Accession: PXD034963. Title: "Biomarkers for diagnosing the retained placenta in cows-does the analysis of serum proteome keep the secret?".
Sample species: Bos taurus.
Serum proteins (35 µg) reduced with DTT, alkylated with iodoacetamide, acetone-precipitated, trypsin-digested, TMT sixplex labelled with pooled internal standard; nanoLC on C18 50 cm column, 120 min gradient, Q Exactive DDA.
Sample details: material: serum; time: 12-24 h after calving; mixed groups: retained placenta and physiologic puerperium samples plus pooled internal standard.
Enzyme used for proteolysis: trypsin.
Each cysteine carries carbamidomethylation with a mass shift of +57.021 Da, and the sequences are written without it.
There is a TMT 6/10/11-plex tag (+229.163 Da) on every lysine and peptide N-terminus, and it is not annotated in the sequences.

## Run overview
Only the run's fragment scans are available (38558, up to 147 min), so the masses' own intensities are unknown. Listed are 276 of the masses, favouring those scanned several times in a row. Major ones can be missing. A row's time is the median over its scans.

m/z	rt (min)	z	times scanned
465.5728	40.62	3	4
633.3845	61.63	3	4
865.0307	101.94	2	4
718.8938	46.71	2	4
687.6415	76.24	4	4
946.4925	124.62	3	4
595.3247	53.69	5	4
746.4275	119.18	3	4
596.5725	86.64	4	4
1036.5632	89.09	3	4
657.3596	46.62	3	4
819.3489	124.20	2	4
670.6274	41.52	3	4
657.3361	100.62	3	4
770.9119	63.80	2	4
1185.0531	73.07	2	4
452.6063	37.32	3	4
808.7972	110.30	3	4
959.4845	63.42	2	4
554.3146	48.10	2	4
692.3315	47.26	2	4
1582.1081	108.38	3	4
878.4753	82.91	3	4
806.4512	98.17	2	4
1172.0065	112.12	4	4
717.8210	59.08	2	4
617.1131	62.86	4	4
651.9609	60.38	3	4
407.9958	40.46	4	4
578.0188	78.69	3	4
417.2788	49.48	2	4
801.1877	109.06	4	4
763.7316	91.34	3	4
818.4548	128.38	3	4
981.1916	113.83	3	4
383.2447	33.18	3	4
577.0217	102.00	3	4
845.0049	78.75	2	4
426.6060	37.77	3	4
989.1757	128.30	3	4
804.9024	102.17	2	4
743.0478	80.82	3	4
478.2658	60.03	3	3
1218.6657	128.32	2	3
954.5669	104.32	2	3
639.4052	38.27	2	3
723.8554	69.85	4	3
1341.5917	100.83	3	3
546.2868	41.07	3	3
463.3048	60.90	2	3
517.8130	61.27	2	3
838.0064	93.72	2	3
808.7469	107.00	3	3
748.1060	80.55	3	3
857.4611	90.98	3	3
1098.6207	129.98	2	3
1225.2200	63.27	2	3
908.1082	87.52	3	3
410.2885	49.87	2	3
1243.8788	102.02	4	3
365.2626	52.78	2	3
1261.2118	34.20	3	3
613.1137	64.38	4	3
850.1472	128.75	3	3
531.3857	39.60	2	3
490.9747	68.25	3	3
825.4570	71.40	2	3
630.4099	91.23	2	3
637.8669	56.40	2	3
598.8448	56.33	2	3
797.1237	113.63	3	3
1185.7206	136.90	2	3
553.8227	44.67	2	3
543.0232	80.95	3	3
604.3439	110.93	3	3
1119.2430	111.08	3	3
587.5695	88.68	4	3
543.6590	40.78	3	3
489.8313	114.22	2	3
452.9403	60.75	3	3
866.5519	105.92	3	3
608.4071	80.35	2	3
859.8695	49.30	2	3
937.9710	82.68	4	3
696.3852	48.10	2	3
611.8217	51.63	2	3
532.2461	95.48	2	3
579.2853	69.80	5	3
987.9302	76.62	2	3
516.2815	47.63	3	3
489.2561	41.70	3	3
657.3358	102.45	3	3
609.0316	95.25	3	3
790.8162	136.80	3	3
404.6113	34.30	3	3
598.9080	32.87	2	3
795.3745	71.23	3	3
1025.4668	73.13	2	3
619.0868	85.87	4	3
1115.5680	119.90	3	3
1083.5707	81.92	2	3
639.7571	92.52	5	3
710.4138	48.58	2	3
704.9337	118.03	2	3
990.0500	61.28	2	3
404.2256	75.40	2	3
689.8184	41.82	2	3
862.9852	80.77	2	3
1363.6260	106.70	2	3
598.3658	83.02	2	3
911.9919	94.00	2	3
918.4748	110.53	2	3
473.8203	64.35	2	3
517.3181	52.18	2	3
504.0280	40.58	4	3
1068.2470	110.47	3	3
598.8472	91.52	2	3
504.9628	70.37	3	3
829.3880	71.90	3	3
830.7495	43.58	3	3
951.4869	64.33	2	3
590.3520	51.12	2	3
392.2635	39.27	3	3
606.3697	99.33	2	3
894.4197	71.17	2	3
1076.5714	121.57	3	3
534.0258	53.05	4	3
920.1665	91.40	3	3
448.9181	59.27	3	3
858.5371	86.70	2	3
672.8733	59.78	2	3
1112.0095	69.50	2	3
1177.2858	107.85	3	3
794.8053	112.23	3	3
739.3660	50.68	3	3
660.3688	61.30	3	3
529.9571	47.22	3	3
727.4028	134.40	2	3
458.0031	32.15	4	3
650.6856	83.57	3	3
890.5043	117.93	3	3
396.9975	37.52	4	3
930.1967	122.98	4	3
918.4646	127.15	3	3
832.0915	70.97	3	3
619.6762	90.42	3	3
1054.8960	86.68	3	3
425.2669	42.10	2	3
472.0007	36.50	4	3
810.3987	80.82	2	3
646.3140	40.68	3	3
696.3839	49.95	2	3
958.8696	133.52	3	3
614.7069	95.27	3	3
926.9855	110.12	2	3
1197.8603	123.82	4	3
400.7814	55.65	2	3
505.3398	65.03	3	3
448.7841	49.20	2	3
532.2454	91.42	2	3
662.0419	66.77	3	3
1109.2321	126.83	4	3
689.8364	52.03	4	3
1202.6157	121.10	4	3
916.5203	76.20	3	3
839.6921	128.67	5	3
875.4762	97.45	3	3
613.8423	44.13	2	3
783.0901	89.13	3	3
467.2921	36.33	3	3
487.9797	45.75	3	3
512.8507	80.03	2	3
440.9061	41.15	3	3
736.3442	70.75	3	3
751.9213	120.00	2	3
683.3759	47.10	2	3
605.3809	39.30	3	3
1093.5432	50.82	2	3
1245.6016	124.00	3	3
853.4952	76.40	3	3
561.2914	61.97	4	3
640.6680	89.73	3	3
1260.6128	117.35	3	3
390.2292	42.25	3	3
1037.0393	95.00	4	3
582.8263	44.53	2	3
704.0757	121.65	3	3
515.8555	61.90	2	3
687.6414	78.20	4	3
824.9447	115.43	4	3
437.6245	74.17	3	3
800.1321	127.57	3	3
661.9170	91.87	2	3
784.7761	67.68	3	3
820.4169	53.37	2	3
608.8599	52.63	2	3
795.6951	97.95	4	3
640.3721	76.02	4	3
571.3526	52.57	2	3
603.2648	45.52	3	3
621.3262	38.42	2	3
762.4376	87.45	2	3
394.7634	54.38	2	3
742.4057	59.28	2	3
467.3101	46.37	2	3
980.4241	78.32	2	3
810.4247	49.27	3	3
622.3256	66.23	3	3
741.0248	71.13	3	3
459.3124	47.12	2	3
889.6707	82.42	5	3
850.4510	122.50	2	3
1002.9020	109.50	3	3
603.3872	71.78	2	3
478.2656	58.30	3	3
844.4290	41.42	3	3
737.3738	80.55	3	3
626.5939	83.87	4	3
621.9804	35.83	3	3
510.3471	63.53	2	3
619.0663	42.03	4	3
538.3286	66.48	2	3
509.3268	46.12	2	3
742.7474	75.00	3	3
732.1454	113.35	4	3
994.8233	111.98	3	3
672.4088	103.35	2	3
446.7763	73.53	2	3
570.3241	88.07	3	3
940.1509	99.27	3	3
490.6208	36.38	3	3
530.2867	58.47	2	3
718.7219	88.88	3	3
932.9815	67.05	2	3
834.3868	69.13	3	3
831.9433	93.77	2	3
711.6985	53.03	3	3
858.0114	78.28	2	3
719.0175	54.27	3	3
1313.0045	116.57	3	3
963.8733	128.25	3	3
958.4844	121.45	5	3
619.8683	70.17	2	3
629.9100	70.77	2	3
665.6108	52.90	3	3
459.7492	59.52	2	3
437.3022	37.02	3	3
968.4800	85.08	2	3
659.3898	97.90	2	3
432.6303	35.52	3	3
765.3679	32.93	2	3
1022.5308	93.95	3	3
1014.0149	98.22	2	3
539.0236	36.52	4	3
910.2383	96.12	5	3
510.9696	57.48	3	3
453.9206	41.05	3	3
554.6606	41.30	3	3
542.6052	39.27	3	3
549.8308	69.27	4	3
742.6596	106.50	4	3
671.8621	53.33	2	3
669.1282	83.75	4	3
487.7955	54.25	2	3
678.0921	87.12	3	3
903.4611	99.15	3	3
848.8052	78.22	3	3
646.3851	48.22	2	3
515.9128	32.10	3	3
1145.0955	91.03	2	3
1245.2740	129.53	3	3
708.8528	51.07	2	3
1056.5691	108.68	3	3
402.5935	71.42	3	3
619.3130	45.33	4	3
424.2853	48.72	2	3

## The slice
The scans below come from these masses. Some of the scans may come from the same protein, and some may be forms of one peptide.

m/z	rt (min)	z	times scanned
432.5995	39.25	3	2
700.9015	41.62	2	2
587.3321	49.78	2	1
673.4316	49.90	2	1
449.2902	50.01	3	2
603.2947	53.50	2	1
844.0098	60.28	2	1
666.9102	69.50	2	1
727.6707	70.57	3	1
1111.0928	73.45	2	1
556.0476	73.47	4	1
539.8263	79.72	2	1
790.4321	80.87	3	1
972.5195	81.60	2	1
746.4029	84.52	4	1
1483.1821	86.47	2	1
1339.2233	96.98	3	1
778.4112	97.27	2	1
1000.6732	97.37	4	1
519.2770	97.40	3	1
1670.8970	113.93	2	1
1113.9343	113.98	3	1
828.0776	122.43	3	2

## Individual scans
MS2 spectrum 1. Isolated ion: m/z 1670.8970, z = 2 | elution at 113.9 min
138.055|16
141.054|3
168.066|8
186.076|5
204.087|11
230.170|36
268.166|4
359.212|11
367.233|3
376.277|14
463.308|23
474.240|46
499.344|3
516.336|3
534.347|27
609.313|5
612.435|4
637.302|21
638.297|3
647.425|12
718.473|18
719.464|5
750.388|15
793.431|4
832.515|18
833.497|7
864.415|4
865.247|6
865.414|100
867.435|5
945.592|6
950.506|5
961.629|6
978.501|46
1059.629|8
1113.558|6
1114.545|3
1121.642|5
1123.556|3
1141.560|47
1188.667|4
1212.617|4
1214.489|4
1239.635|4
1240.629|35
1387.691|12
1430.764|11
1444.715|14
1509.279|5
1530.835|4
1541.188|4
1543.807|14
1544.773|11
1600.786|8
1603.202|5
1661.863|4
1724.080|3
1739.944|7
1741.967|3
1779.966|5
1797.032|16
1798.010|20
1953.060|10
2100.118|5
Candidate: EDYLDIYVFGVGPLVNQENINALASK selected as M+1
ID confidence: 70%
Competing matches: EDYLDIYVFGVGPLVN(+0.98)QENINALASK (prob. 20%); EDYLDIYVFGVGPLVNQ(+0.98)ENINALASK (prob. 10%)
Either deamidation, or the instrument picked a heavier isotope.
Protein: Complement factor B (CFB, P81187)
Fragment matches for the first candidate:
- 230.17: tag ion
- 268.17: internal GPL
- 359.21: b1
- 367.23: internal VGPL
- 376.28: y1
- 463.31: y2
- 474.24: b2
- 516.34: y3-H2O
- 534.35: y3
- 609.31: a3
- 637.30: b3
- 647.43: y4
- 718.47: y5
- 750.39: b4
- 832.52: y6
- 865.41: b5
- 945.59: y7
- 950.51: a6
- 978.50: b6
- 1059.63: y8
- 1113.56: a7
- 1123.56: b7-H2O
- 1141.56: b7
- 1188.67: y9
- 1240.63: b8
- 1387.69: b9
- 1430.76: y11
- 1444.72: b10
- 1543.81: b11
- 1600.79: b12
- 1661.86: prec-NH3 2+
- 1779.97: y15-NH3
- 1797.03: y15
- 1953.06: y17

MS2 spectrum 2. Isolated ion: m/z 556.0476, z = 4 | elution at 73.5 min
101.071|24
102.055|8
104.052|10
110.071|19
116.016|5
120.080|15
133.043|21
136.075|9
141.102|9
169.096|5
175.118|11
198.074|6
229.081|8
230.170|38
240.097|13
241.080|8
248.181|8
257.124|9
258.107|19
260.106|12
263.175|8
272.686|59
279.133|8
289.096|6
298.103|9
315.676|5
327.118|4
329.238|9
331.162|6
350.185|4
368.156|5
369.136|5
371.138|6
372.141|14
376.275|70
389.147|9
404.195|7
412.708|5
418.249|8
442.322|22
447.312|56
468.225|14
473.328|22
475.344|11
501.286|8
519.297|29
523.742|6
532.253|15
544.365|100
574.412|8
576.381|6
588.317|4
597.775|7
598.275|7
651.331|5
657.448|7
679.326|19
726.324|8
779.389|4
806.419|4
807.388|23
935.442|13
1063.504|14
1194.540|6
Candidate: STTCQQQMQELLPAK
ID confidence: 99%
Protein: Complement factor B (CFB, P81187)
Fragment matches:
- 101.07: immonium Q
- 102.06: immonium E
- 104.05: immonium M
- 133.04: immonium C(cam)
- 141.10: internal PA-CO
- 169.10: internal PA
- 230.17: tag ion
- 240.10: internal QE-H2O
- 257.12: internal QQ
- 258.11: internal QE
- 260.11: internal QM
- 272.69: y3 2+
- 289.10: internal CQ
- 371.14: internal MQE-H2O
- 376.28: y1
- 389.15: internal MQE
- 418.25: b2
- 447.31: y2
- 501.29: b3-H2O
- 519.30: b3
- 544.37: y3
- 651.33: a4
- 657.45: y4
- 679.33: b4
- 779.39: a5
- 807.39: b5
- 935.44: b6
- 1063.50: b7
- 1194.54: b8

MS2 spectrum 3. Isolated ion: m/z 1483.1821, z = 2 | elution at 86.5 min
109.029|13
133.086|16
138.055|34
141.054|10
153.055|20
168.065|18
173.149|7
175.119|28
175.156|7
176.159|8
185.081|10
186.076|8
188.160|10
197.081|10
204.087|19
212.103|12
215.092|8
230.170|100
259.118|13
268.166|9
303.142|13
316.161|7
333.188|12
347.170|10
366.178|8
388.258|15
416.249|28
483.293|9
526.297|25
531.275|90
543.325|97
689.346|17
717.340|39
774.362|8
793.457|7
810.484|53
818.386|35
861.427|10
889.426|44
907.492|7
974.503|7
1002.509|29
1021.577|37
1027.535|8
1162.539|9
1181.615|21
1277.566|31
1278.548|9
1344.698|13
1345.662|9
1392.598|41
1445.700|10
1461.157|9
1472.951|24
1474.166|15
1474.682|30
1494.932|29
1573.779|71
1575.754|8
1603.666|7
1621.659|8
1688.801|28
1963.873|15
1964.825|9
Candidate: WDGETAICDDGATYCPNPGIPLGTR
ID confidence: 99%
Protein: Complement factor B (CFB, P81187)
Fragment matches:
- 175.12: y1
- 212.10: internal PN
- 230.17: tag ion
- 268.17: internal PGI
- 316.16: y3-NH3
- 333.19: y3
- 366.18: internal PNPG
- 388.26: a1
- 416.25: b1
- 526.30: y5-NH3
- 531.28: b2
- 543.33: y5
- 689.35: a4
- 717.34: b4
- 793.46: y8-NH3
- 810.48: y8
- 818.39: b5
- 861.43: a6
- 889.43: b6
- 907.49: y9-NH3
- 1002.51: b7
- 1021.58: y10
- 1162.54: b8
- 1181.62: y11
- 1277.57: b9
- 1392.60: b10
- 1474.68: prec-NH3 2+
- 1573.78: y15
- 1688.80: y16
- 1963.87: y18

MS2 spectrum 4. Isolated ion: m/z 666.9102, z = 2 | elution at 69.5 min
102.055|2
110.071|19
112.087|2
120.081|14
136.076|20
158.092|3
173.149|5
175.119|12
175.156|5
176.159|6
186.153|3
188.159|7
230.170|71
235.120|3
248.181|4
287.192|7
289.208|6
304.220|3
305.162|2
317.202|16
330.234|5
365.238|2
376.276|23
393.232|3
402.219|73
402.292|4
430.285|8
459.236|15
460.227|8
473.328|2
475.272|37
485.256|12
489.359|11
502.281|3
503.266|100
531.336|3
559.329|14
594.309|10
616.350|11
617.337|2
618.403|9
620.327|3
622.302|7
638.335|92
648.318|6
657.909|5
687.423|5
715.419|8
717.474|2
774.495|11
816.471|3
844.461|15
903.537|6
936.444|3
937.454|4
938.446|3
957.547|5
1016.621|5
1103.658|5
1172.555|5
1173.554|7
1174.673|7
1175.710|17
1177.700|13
Candidate: SLEGVEIK
ID confidence: 99%
Protein: Complement factor B (CFB, P81187)
Fragment matches:
- 102.06: immonium E
- 230.17: tag ion
- 289.21: a1
- 317.20: b1
- 376.28: y1
- 402.29: a2
- 430.29: b2
- 489.36: y2
- 531.34: a3
- 559.33: b3
- 616.35: b4
- 618.40: y3
- 657.91: prec-H2O 2+
- 687.42: a5
- 715.42: b5
- 717.47: y4
- 774.50: y5
- 816.47: a6
- 844.46: b6
- 903.54: y6
- 957.55: b7
- 1016.62: y7

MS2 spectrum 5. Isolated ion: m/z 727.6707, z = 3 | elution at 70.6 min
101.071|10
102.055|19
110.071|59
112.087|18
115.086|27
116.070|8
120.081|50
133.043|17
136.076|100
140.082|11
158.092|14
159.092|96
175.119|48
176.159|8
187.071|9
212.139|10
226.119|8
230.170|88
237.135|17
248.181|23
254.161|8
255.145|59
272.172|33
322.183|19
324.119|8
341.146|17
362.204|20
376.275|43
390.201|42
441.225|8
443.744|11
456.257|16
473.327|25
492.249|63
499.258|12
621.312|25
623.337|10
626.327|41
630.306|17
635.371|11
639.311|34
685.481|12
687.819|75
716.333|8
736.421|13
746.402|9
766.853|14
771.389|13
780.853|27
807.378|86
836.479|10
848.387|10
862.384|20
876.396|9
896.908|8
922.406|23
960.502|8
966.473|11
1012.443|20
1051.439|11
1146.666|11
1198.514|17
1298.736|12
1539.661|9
Candidate: CPRPQDFEN(+0.98)GEYWPR
ID confidence: 99%
Protein: Complement factor B (CFB, P81187)
Fragment matches:
- 101.07: immonium Q
- 102.06: immonium E
- 112.09: immonium R-NH3
- 120.08: immonium F
- 133.04: immonium C(cam)
- 136.08: immonium Y
- 158.09: y1-NH3
- 159.09: immonium W
- 175.12: y1
- 187.07: internal GE
- 226.12: internal PQ
- 230.17: tag ion
- 254.16: y2-H2O
- 255.15: y2-NH3
- 272.17: y2
- 322.18: b3 2+
- 341.15: internal PQD
- 362.20: a1
- 390.20: b1
- 441.23: y3-NH3
- 492.25: b6 2+
- 621.31: y4
- 626.33: b3-NH3
- 630.31: b8 2+
- 687.82: b9 2+
- 716.33: b10 2+
- 780.85: b11 2+
- 807.38: y6
- 862.38: b12 2+
- 922.41: y7
- 966.47: b6-NH3
- 1051.44: y8
- 1198.51: y9

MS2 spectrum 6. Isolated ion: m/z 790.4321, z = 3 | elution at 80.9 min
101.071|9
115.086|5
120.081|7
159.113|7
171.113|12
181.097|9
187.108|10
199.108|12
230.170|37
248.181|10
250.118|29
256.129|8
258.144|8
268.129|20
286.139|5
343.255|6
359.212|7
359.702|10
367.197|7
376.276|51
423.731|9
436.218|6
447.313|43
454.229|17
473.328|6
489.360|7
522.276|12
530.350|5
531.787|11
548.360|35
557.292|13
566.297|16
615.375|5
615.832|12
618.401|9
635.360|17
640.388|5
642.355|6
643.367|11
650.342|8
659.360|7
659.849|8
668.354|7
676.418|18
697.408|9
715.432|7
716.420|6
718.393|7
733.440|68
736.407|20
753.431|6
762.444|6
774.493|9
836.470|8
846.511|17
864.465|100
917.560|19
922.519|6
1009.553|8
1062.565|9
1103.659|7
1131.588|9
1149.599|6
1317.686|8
Compared with scan 4, the neutral mass is about 1036.47 Da heavier. Shared peaks include scan 4's y1, y2, y3 and y5.
Candidate: LPEAGPQSPCSLEGVEIK
ID confidence: 90%
Protein: Complement factor B (CFB, P81187)
Fragment matches:
- 101.07: immonium Q
- 230.17: tag ion
- 343.26: b1
- 376.28: y1
- 489.36: y2
- 618.40: y3
- 640.39: b4
- 697.41: b5
- 774.49: y5
- 922.52: b7
- 1009.55: b8
- 1103.66: y8

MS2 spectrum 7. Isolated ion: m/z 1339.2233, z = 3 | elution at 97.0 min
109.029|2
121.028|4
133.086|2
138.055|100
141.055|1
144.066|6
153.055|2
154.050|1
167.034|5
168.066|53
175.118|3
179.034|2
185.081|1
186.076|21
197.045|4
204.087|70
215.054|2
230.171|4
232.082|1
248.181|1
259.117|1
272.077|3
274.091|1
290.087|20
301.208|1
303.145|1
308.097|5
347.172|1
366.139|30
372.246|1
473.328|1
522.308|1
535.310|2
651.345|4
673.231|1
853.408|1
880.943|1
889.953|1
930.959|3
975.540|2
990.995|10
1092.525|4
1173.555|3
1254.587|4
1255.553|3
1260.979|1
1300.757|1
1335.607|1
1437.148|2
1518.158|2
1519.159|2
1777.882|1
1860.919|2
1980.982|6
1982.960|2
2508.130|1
Candidate: AAYYN(+2236.76)LSDEISFR selected as M+1
ID confidence: 90%
Protein: Complement factor B (CFB, P81187)
Fragment matches:
- 138.06: HexNAc fragment
- 144.07: HexNAc fragment
- 168.07: HexNAc-2H2O
- 175.12: y1
- 186.08: HexNAc-H2O
- 204.09: HexNAc
- 230.17: tag ion
- 290.09: NeuGc-H2O
- 301.21: b1
- 308.10: NeuGc
- 366.14: HexHexNAc
- 372.25: b2
- 522.31: y4
- 535.31: b3
- 651.35: y5
- 853.41: y7
- 991.00: Y1 2+
- 1092.53: Y2 2+
- 1173.56: Y3 2+
- 1254.59: Y4 2+
- 1335.61: Y5 2+
- 1777.88: Y0
- 1980.98: Y1

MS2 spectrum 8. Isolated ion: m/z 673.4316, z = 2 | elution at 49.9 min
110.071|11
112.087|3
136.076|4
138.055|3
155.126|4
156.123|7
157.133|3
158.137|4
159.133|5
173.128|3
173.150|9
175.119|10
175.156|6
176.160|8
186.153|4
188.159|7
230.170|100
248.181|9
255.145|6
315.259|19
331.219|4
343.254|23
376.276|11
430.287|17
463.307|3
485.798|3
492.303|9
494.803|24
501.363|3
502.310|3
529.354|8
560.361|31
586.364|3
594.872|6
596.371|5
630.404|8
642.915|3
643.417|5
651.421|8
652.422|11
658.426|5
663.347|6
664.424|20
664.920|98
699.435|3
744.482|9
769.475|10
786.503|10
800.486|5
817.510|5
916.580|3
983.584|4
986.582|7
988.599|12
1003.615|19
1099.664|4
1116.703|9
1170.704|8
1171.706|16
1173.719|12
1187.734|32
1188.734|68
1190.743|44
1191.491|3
Candidate: ISVTRPSK
ID confidence: 99%
Protein: Complement factor B (CFB, P81187)
Fragment matches:
- 112.09: immonium R-NH3
- 230.17: tag ion
- 315.26: a1
- 343.25: b1
- 376.28: y1
- 430.29: b2
- 463.31: y2
- 485.80: b7 2+
- 501.36: a3
- 502.31: y7 2+
- 529.35: b3
- 560.36: y3
- 630.40: b4
- 664.42: prec-H2O 2+
- 664.92: prec-NH3 2+
- 699.44: y4-NH3
- 769.48: b5-NH3
- 786.50: b5
- 800.49: y5-NH3
- 817.51: y5
- 916.58: y6
- 986.58: y7-NH3
- 1003.62: y7

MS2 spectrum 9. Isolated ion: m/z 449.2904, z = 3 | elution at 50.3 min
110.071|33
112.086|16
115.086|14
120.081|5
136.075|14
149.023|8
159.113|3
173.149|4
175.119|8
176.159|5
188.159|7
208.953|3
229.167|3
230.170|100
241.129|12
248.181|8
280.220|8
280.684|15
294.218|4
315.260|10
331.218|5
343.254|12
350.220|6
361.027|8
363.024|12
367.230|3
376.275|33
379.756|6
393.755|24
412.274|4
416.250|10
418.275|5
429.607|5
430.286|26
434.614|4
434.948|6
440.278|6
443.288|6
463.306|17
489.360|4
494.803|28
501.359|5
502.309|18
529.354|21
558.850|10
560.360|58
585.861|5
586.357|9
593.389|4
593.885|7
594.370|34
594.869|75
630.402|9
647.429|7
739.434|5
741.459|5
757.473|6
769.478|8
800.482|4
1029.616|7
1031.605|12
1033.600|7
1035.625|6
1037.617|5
Same neutral mass as scan 8, at another charge and at about the same time. Recurring here: scan 8's b1, b2, b3, b4, y1, y2, y3 and y7 2+.
Candidate: ISVTRPSK
ID confidence: 99%
Protein: Complement factor B (CFB, P81187)
Fragment matches:
- 112.09: immonium R-NH3
- 230.17: tag ion
- 280.68: y3 2+
- 315.26: a1
- 343.25: b1
- 350.22: y4-NH3 2+
- 376.28: y1
- 393.76: b5 2+
- 412.27: b2-H2O
- 430.29: b2
- 443.29: prec-H2O 3+
- 463.31: y2
- 501.36: a3
- 502.31: y7 2+
- 529.35: b3
- 560.36: y3
- 630.40: b4
- 769.48: b5-NH3
- 800.48: y5-NH3

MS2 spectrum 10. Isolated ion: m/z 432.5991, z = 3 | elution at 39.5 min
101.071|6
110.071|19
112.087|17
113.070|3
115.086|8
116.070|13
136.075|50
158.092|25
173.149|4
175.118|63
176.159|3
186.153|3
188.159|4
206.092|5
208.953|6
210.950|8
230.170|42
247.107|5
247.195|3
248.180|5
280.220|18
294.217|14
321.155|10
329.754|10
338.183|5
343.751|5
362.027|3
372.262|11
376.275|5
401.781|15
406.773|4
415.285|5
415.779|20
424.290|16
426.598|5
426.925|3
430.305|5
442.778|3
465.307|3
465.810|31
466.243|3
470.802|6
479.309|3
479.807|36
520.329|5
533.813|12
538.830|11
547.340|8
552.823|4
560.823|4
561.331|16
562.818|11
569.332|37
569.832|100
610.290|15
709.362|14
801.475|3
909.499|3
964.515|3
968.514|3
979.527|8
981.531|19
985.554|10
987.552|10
Candidate: KVGSQYR
ID confidence: 99%
Protein: Complement factor B (CFB, P81187)
Fragment matches:
- 101.07: immonium Q
- 112.09: immonium R-NH3
- 136.08: immonium Y
- 158.09: y1-NH3
- 175.12: y1
- 230.17: tag ion
- 294.22: b1 2+
- 321.16: y2-NH3
- 338.18: y2
- 343.75: b2 2+
- 372.26: b3 2+
- 406.77: b4-H2O 2+
- 415.78: b4 2+
- 426.60: prec-H2O 3+
- 426.93: prec-NH3 3+
- 466.24: y3
- 470.80: b5-H2O 2+
- 479.81: b5 2+
- 552.82: b6-NH3 2+
- 610.29: y5
- 709.36: y6

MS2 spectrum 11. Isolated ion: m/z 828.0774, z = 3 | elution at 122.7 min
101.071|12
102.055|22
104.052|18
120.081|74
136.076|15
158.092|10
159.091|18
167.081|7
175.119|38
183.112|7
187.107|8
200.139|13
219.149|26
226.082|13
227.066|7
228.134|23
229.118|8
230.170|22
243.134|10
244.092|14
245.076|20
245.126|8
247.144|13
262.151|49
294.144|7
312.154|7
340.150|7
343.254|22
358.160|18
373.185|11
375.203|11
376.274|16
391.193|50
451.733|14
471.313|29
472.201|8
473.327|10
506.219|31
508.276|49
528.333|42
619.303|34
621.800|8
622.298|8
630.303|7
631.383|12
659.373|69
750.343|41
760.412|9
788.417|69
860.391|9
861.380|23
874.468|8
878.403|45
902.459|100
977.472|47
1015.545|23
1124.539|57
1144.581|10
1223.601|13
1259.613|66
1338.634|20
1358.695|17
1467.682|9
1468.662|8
Candidate: LQGMENLEDVFVQMLDESR
ID confidence: 99%
Protein: Complement factor B (CFB, P81187)
Fragment matches:
- 101.07: immonium Q
- 102.06: immonium E
- 104.05: immonium M
- 120.08: immonium F
- 158.09: y1-NH3
- 175.12: y1
- 200.14: internal NL-CO
- 219.15: internal VF-CO
- 226.08: internal EN-H2O
- 227.07: internal ED-H2O
- 228.13: internal NL
- 229.12: internal LD
- 230.17: tag ion
- 243.13: internal LE
- 244.09: internal EN
- 245.08: internal ED
- 245.13: y2-NH3
- 247.14: internal VF
- 262.15: y2
- 340.15: internal LED-H2O
- 343.25: b1
- 358.16: internal LED
- 373.19: y3-H2O
- 375.20: internal FVQ
- 391.19: y3
- 471.31: b2
- 472.20: internal NLED
- 506.22: y4
- 528.33: b3
- 619.30: y5
- 631.38: a4
- 659.37: b4
- 750.34: y6
- 788.42: b5
- 860.39: y7-H2O
- 861.38: y7-NH3
- 874.47: a6
- 878.40: y7
- 902.46: b6
- 977.47: y8
- 1015.55: b7
- 1124.54: y9
- 1144.58: b8
- 1223.60: y10
- 1259.61: b9
- 1338.63: y11
- 1467.68: y12

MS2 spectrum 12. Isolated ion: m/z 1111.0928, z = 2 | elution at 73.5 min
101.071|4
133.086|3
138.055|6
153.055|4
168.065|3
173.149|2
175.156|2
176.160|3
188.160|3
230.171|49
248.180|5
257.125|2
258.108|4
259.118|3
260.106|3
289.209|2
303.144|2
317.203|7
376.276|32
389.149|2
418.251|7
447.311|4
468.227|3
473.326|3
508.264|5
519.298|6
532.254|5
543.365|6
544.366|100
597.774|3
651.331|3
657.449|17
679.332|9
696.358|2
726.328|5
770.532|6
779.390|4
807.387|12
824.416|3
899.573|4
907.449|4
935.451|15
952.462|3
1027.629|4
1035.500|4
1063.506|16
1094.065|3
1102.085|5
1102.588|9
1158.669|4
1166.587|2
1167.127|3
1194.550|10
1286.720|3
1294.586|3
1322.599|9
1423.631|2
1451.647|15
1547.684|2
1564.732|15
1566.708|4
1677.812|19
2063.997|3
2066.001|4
Same neutral mass as scan 2, in a different charge state and at about the same time. Recurring here: scan 2's b5, b6, b7, b8, y1, y2, y3 and y4.
Candidate: STTCQQQMQELLPAK
ID confidence: 99%
Protein: Complement factor B (CFB, P81187)
Fragment matches:
- 101.07: immonium Q
- 230.17: tag ion
- 257.13: internal QQ
- 258.11: internal QE
- 260.11: internal QM
- 289.21: a1
- 317.20: b1
- 376.28: y1
- 389.15: internal MQE
- 418.25: b2
- 447.31: y2
- 519.30: b3
- 544.37: y3
- 651.33: a4
- 657.45: y4
- 679.33: b4
- 770.53: y5
- 779.39: a5
- 807.39: b5
- 899.57: y6
- 907.45: a6
- 935.45: b6
- 1027.63: y7
- 1063.51: b7
- 1102.09: prec-H2O 2+
- 1102.59: prec-NH3 2+
- 1158.67: y8
- 1194.55: b8
- 1322.60: b9
- 1451.65: b10
- 1564.73: b11
- 1677.81: b12

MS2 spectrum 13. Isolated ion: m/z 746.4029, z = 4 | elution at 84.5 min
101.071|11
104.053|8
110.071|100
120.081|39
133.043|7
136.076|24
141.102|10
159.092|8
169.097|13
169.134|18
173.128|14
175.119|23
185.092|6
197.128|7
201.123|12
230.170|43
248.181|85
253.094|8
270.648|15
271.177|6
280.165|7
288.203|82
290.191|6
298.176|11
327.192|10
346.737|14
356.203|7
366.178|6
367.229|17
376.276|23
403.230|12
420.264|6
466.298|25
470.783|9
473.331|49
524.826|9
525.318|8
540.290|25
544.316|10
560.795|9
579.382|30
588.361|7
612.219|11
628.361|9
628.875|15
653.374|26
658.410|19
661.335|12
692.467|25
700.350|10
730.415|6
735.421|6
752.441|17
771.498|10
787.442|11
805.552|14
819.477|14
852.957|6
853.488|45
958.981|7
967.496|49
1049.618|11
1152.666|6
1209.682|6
Candidate: HVIIIMTDGLHNMGGDPVTVIHDIR
ID confidence: 99%
Protein: Complement factor B (CFB, P81187)
Fragment matches:
- 104.05: immonium M
- 110.07: immonium H
- 169.13: internal PV-CO
- 173.13: internal VT-CO
- 175.12: y1
- 197.13: internal PV
- 201.12: internal VT
- 230.17: tag ion
- 253.09: internal HD
- 270.65: y4 2+
- 271.18: y2-NH3
- 280.17: internal PVT-H2O
- 288.20: y2
- 290.19: b3 2+
- 298.18: internal PVT
- 327.19: y5 2+
- 346.74: b4 2+
- 366.18: internal IHD
- 367.23: b1
- 403.23: y3
- 466.30: b2
- 540.29: y4
- 579.38: b3
- 653.37: y5
- 692.47: b4
- 730.42: b11 2+
- 735.42: y6-NH3
- 752.44: y6
- 787.44: b12 2+
- 805.55: b5
- 852.96: b13 2+
- 853.49: y7
- 958.98: b16-NH3 2+
- 967.50: b16 2+
- 1049.62: y9
- 1152.67: b8
- 1209.68: b9

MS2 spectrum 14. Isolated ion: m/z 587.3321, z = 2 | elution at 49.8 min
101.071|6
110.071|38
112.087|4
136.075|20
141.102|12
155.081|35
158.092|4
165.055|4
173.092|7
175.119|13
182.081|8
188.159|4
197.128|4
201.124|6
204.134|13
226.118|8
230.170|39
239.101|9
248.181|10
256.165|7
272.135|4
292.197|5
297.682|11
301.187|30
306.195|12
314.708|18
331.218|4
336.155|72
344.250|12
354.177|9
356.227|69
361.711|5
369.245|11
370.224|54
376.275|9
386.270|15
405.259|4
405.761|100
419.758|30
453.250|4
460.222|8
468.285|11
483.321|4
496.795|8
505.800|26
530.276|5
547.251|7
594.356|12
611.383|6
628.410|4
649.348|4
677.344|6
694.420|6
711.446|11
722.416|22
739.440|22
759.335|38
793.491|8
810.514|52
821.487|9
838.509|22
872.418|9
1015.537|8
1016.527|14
Candidate: RPQQVPGY
ID confidence: 99%
Protein: Complement factor B (CFB, P81187)
Fragment matches:
- 101.07: immonium Q
- 112.09: immonium R-NH3
- 136.08: immonium Y
- 182.08: y1
- 230.17: tag ion
- 239.10: y2
- 336.16: y3
- 354.18: internal PQQ
- 361.71: b4-NH3 2+
- 370.22: b4 2+
- 386.27: b1
- 419.76: b5 2+
- 468.29: b6 2+
- 483.32: b2
- 496.80: b7 2+
- 594.36: b3-NH3
- 611.38: b3
- 711.45: a4
- 722.42: b4-NH3
- 739.44: b4
- 810.51: a5
- 821.49: b5-NH3
- 838.51: b5

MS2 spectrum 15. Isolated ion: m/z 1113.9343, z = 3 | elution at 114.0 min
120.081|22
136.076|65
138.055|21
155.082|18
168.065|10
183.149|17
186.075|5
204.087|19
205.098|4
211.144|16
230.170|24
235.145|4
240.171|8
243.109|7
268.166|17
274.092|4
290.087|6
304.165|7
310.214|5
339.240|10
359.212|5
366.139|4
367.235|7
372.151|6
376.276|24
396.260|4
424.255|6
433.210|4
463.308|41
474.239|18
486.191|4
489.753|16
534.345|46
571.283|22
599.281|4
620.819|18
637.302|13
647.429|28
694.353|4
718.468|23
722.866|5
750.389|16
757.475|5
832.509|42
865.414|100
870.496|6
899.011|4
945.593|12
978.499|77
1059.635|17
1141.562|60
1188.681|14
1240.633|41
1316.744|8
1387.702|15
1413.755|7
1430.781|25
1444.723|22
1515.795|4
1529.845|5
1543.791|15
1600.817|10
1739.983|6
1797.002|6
Candidate: EDYLDIYVFGVGPLVNQENINALASK
ID confidence: 99%
Protein: Complement factor B (CFB, P81187)
Fragment matches:
- 120.08: immonium F
- 136.08: immonium Y
- 155.08: internal GP
- 183.15: internal PL-CO
- 205.10: internal FG
- 211.14: internal PL
- 230.17: tag ion
- 243.11: internal NQ
- 268.17: internal GPL
- 304.17: internal VFG
- 310.21: internal PLV
- 359.21: b1
- 367.24: internal VGPL
- 372.15: internal NQE
- 376.28: y1
- 424.26: internal PLVN
- 463.31: y2
- 474.24: b2
- 486.19: internal NQEN
- 534.35: y3
- 637.30: b3
- 647.43: y4
- 718.47: y5
- 750.39: b4
- 832.51: y6
- 865.41: b5
- 870.50: y14 2+
- 899.01: y15 2+
- 945.59: y7
- 978.50: b6
- 1059.64: y8
- 1141.56: b7
- 1188.68: y9
- 1240.63: b8
- 1316.74: y10
- 1387.70: b9
- 1413.76: y11-NH3
- 1430.78: y11
- 1444.72: b10
- 1515.80: a11
- 1529.85: y12
- 1543.79: b11
- 1600.82: b12
- 1739.98: y14
- 1797.00: y15

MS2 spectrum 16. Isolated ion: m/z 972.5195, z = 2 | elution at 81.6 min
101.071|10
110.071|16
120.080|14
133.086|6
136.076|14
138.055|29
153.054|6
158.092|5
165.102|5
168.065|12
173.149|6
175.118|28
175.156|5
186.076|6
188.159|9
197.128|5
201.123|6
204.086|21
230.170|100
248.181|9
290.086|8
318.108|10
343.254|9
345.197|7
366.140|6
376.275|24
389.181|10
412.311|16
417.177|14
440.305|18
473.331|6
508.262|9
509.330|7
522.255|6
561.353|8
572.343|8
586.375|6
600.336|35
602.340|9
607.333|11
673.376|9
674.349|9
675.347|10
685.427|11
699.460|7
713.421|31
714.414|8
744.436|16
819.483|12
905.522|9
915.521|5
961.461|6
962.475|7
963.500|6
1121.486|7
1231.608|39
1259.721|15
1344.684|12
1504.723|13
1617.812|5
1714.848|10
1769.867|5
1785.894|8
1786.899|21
Candidate: PICLPCTEGSIQALR
ID confidence: 90%
Protein: Complement factor B (CFB, P81187)
Fragment matches:
- 101.07: immonium Q
- 158.09: y1-NH3
- 175.12: y1
- 230.17: tag ion
- 412.31: a2
- 440.31: b2
- 572.34: a3
- 600.34: b3
- 685.43: a4
- 713.42: b4
- 744.44: y7
- 963.50: prec-H2O 2+
- 1231.61: y11
- 1344.68: y12
- 1504.72: y13
- 1617.81: y14

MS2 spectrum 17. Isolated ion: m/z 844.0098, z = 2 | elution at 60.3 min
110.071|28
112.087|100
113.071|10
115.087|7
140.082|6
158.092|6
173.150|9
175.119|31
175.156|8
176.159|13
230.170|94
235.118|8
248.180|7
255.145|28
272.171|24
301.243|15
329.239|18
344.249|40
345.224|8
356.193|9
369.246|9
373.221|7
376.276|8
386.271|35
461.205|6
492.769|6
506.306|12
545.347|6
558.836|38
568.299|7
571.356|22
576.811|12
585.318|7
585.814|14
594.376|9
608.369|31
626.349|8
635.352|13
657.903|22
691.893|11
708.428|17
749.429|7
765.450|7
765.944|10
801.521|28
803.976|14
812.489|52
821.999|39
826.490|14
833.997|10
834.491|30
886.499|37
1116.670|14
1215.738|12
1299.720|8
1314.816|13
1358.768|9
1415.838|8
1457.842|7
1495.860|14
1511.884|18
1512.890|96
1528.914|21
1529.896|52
Candidate: VKDVSEVVTPR
ID confidence: 99%
Protein: Complement factor B (CFB, P81187)
Fragment matches:
- 112.09: immonium R-NH3
- 158.09: y1-NH3
- 175.12: y1
- 230.17: tag ion
- 255.15: y2-NH3
- 272.17: y2
- 301.24: a1
- 329.24: b1
- 356.19: y3-NH3
- 373.22: y3
- 558.84: b6 2+
- 571.36: y5
- 608.37: b7 2+
- 657.90: b8 2+
- 708.43: b9 2+
- 801.52: b3
- 886.50: y8
- 1116.67: b6
- 1215.74: b7
- 1314.82: b8
- 1358.77: y10
- 1415.84: b9
- 1495.86: b10-NH3
- 1512.89: b10

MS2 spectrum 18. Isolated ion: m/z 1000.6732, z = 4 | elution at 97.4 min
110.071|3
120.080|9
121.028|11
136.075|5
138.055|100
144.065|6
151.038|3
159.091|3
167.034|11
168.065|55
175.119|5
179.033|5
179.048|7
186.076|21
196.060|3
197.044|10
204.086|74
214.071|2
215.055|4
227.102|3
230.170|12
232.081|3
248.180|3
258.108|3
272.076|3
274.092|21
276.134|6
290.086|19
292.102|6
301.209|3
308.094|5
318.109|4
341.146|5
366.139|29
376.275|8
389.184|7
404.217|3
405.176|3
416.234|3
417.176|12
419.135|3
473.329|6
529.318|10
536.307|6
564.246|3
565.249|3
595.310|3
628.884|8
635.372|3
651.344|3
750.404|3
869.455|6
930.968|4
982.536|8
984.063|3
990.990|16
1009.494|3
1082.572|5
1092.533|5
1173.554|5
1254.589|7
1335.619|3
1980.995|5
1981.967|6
Candidate: AAYYN(+2220.77)LSDEISFR selected as M+1
ID confidence: 90%
Protein: Complement factor B (CFB, P81187)
Fragment matches:
- 120.08: immonium F
- 136.08: immonium Y
- 138.06: HexNAc fragment
- 144.07: HexNAc fragment
- 168.07: HexNAc-2H2O
- 175.12: y1
- 186.08: HexNAc-H2O
- 204.09: HexNAc
- 230.17: tag ion
- 274.09: NeuAc-H2O
- 290.09: NeuGc-H2O
- 292.10: NeuAc
- 301.21: b1
- 308.09: NeuGc
- 366.14: HexHexNAc
- 651.34: y5
- 990.99: Y1 2+
- 1092.53: Y2 2+
- 1173.55: Y3 2+
- 1254.59: Y4 2+
- 1335.62: Y5 2+
- 1981.00: Y1

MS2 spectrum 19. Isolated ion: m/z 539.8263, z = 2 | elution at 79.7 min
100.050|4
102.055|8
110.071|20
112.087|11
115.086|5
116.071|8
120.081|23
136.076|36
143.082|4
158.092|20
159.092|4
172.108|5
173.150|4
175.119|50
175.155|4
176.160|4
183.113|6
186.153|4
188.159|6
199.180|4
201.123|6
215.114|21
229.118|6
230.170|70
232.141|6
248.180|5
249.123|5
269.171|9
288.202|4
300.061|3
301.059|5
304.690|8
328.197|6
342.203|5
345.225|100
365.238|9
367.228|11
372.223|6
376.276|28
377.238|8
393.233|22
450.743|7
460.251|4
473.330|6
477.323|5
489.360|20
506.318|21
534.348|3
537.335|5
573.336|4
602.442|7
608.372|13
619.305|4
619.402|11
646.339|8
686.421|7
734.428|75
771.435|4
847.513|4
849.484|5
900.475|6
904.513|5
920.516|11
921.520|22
Candidate: YLLDIGR
ID confidence: 99%
Protein: Complement factor B (CFB, P81187) (or a close relative)
Fragment matches:
- 112.09: immonium R-NH3
- 136.08: immonium Y
- 158.09: y1-NH3
- 175.12: y1
- 201.12: internal LD-CO
- 215.11: y2-NH3
- 229.12: internal LD
- 230.17: tag ion
- 232.14: y2
- 328.20: y3-NH3
- 342.20: internal LLD
- 345.23: y3
- 365.24: a1
- 393.23: b1
- 460.25: y4
- 506.32: b2
- 573.34: y5
- 619.40: b3
- 686.42: y6
- 734.43: b4
- 847.51: b5
Looks chimeric with: HLGAYELLLK [z=3] - y1 376.28, y2 489.36, b3 537.34, y3 602.44, b4 608.37, b5 771.44, b6 900.48

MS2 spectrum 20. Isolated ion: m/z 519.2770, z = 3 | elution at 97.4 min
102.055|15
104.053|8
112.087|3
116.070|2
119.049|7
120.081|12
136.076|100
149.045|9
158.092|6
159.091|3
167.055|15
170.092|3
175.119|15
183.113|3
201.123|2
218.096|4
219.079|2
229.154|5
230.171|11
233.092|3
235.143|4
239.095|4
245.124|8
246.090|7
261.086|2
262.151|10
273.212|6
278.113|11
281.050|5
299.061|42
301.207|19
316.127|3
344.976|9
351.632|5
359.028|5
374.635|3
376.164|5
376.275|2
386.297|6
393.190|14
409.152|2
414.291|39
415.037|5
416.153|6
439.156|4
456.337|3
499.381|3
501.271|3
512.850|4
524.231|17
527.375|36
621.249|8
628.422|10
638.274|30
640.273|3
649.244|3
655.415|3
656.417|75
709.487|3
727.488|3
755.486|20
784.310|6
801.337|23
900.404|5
Candidate: ALLEVYNMMSR
ID confidence: 99%
Protein: Complement factor B (CFB, P81187)
Fragment matches:
- 102.06: immonium E
- 104.05: immonium M
- 112.09: immonium R-NH3
- 136.08: immonium Y
- 158.09: y1-NH3
- 175.12: y1
- 218.10: internal NM-CO
- 219.08: internal MS
- 230.17: tag ion
- 245.12: y2-NH3
- 246.09: internal NM
- 262.15: y2
- 273.21: a1
- 278.11: internal YN
- 301.21: b1
- 376.16: y3-NH3
- 386.30: a2
- 393.19: y3
- 409.15: internal YNM
- 414.29: b2
- 499.38: a3
- 524.23: y4
- 527.38: b3
- 621.25: y5-NH3
- 628.42: a4
- 638.27: y5
- 656.42: b4
- 727.49: a5
- 755.49: b5
- 784.31: y6-NH3
- 801.34: y6
- 900.40: y7

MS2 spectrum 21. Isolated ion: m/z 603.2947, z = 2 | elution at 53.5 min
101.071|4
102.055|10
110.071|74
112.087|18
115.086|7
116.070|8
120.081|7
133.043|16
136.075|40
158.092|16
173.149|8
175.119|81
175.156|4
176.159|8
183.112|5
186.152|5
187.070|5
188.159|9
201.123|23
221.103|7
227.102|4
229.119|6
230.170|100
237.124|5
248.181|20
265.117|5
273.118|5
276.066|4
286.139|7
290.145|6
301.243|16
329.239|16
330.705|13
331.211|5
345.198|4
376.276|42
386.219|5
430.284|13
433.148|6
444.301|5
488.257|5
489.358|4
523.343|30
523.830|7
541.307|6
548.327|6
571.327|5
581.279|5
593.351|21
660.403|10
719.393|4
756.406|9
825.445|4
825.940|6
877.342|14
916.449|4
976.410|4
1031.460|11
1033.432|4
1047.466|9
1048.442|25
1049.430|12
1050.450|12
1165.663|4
Candidate: VTYYCN(+0.98)R
ID confidence: 99%
Protein: Complement factor B (CFB, P81187)
Fragment matches:
- 112.09: immonium R-NH3
- 133.04: immonium C(cam)
- 136.08: immonium Y
- 158.09: y1-NH3
- 175.12: y1
- 230.17: tag ion
- 273.12: y2-NH3
- 290.15: y2
- 301.24: a1
- 329.24: b1
- 430.28: b2
- 433.15: y3-NH3
- 593.35: b3
- 756.41: b4
- 877.34: y6
- 916.45: b5
- 1031.46: b6

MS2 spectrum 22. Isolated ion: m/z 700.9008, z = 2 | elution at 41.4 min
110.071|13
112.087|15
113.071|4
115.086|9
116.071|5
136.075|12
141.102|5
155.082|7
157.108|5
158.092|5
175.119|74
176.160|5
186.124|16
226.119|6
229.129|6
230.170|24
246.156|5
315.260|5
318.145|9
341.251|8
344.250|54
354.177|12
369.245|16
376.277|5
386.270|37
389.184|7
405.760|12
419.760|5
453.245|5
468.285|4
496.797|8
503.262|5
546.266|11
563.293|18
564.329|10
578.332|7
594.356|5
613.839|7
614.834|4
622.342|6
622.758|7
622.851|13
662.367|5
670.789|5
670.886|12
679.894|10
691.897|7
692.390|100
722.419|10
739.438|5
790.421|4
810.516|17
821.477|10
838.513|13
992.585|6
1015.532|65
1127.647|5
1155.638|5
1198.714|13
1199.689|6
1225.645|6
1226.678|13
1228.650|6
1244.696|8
Relative to scan 14, the neutral mass is about 227.14 Da heavier. Shared peaks include scan 14's b1, b4, b5, b5 2+, b6 2+ and b7 2+. Shifted by that mass: that scan's y3 to 563.29 (y5 here).
Candidate: RPQQVPGYAR
ID confidence: 99%
Protein: Complement factor B (CFB, P81187)
Fragment matches:
- 112.09: immonium R-NH3
- 136.08: immonium Y
- 155.08: internal PG
- 157.11: y1-H2O
- 158.09: y1-NH3
- 175.12: y1
- 226.12: internal PQ
- 229.13: y2-NH3
- 230.17: tag ion
- 246.16: y2
- 318.15: internal PGY
- 354.18: internal PQQ
- 386.27: b1
- 389.18: internal PGYA
- 419.76: b5 2+
- 453.25: internal PQQV
- 468.29: b6 2+
- 496.80: b7 2+
- 546.27: y5-NH3
- 563.29: y5
- 578.33: b8 2+
- 594.36: b3-NH3
- 613.84: b9 2+
- 662.37: y6
- 691.90: prec-H2O 2+
- 692.39: prec-NH3 2+
- 722.42: b4-NH3
- 739.44: b4
- 790.42: y7
- 810.52: a5
- 821.48: b5-NH3
- 838.51: b5
- 992.59: b7
- 1015.53: y9
- 1127.65: a8
- 1155.64: b8
- 1226.68: b9

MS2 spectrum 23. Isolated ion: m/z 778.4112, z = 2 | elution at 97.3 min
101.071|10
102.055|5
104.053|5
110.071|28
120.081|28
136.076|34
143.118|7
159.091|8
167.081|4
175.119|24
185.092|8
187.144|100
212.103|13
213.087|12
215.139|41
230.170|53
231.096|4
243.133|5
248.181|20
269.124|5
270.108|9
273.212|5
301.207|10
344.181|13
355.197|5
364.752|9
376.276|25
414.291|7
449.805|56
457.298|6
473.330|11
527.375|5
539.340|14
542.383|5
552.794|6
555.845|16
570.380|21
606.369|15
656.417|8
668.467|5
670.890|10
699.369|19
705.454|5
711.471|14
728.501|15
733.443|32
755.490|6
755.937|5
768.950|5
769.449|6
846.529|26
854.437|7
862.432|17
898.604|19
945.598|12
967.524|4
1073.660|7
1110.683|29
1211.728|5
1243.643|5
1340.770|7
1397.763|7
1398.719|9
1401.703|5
The same neutral mass as scan 20, in a different charge state and at about the same time. The peaks in common include that scan's b1, b2, b3, b4, b5 and y1.
Candidate: ALLEVYNMMSR
ID confidence: 90%
Protein: Complement factor B (CFB, P81187)
Fragment matches:
- 102.06: immonium E
- 104.05: immonium M
- 136.08: immonium Y
- 175.12: y1
- 230.17: tag ion
- 273.21: a1
- 301.21: b1
- 414.29: b2
- 527.38: b3
- 656.42: b4
- 755.49: b5

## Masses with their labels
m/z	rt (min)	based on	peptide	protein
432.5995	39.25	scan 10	KVGSQYR	CFB
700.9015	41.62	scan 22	RPQQVPGYAR	CFB
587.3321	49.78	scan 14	RPQQVPGY	CFB
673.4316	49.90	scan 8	ISVTRPSK	CFB
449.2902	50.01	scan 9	ISVTRPSK	CFB
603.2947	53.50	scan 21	VTYYCN(+0.98)R	CFB
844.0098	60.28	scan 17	VKDVSEVVTPR	CFB
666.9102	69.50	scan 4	SLEGVEIK	CFB
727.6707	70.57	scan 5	CPRPQDFEN(+0.98)GEYWPR	CFB
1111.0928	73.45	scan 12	STTCQQQMQELLPAK	CFB
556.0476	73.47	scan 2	STTCQQQMQELLPAK	CFB
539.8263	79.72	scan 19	YLLDIGR	CFB (or a close relative)
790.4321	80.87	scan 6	LPEAGPQSPCSLEGVEIK	CFB
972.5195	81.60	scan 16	PICLPCTEGSIQALR	CFB
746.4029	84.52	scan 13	HVIIIMTDGLHNMGGDPVTVIHDIR	CFB
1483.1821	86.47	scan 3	WDGETAICDDGATYCPNPGIPLGTR	CFB
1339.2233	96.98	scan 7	AAYYN(+2236.76)LSDEISFR selected as M+1	CFB
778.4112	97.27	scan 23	ALLEVYNMMSR	CFB
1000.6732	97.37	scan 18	AAYYN(+2220.77)LSDEISFR selected as M+1	CFB
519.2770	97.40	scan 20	ALLEVYNMMSR	CFB
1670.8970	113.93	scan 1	EDYLDIYVFGVGPLVNQENINALASK selected as M+1 (uncertain)	CFB
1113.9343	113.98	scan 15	EDYLDIYVFGVGPLVNQENINALASK	CFB
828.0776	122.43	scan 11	LQGMENLEDVFVQMLDESR	CFB

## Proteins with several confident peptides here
- Scans 1, 2, 3, 4, 5, 6, 7, 8, 9, 10, 11, 12, 13, 14, 15, 16, 17, 18, 19, 20, 21, 22 and 23: 18 peptides of Complement factor B (CFB, P81187). These scans cover residues 28-45, 103-130, 151-182, 187-193, 358-368, 382-413, 420-445, 455-473, 499-506, 594-608, 612-626, 669-679 and 727-736 of its 761 residues. 1 of the peptides could also come from a close relative.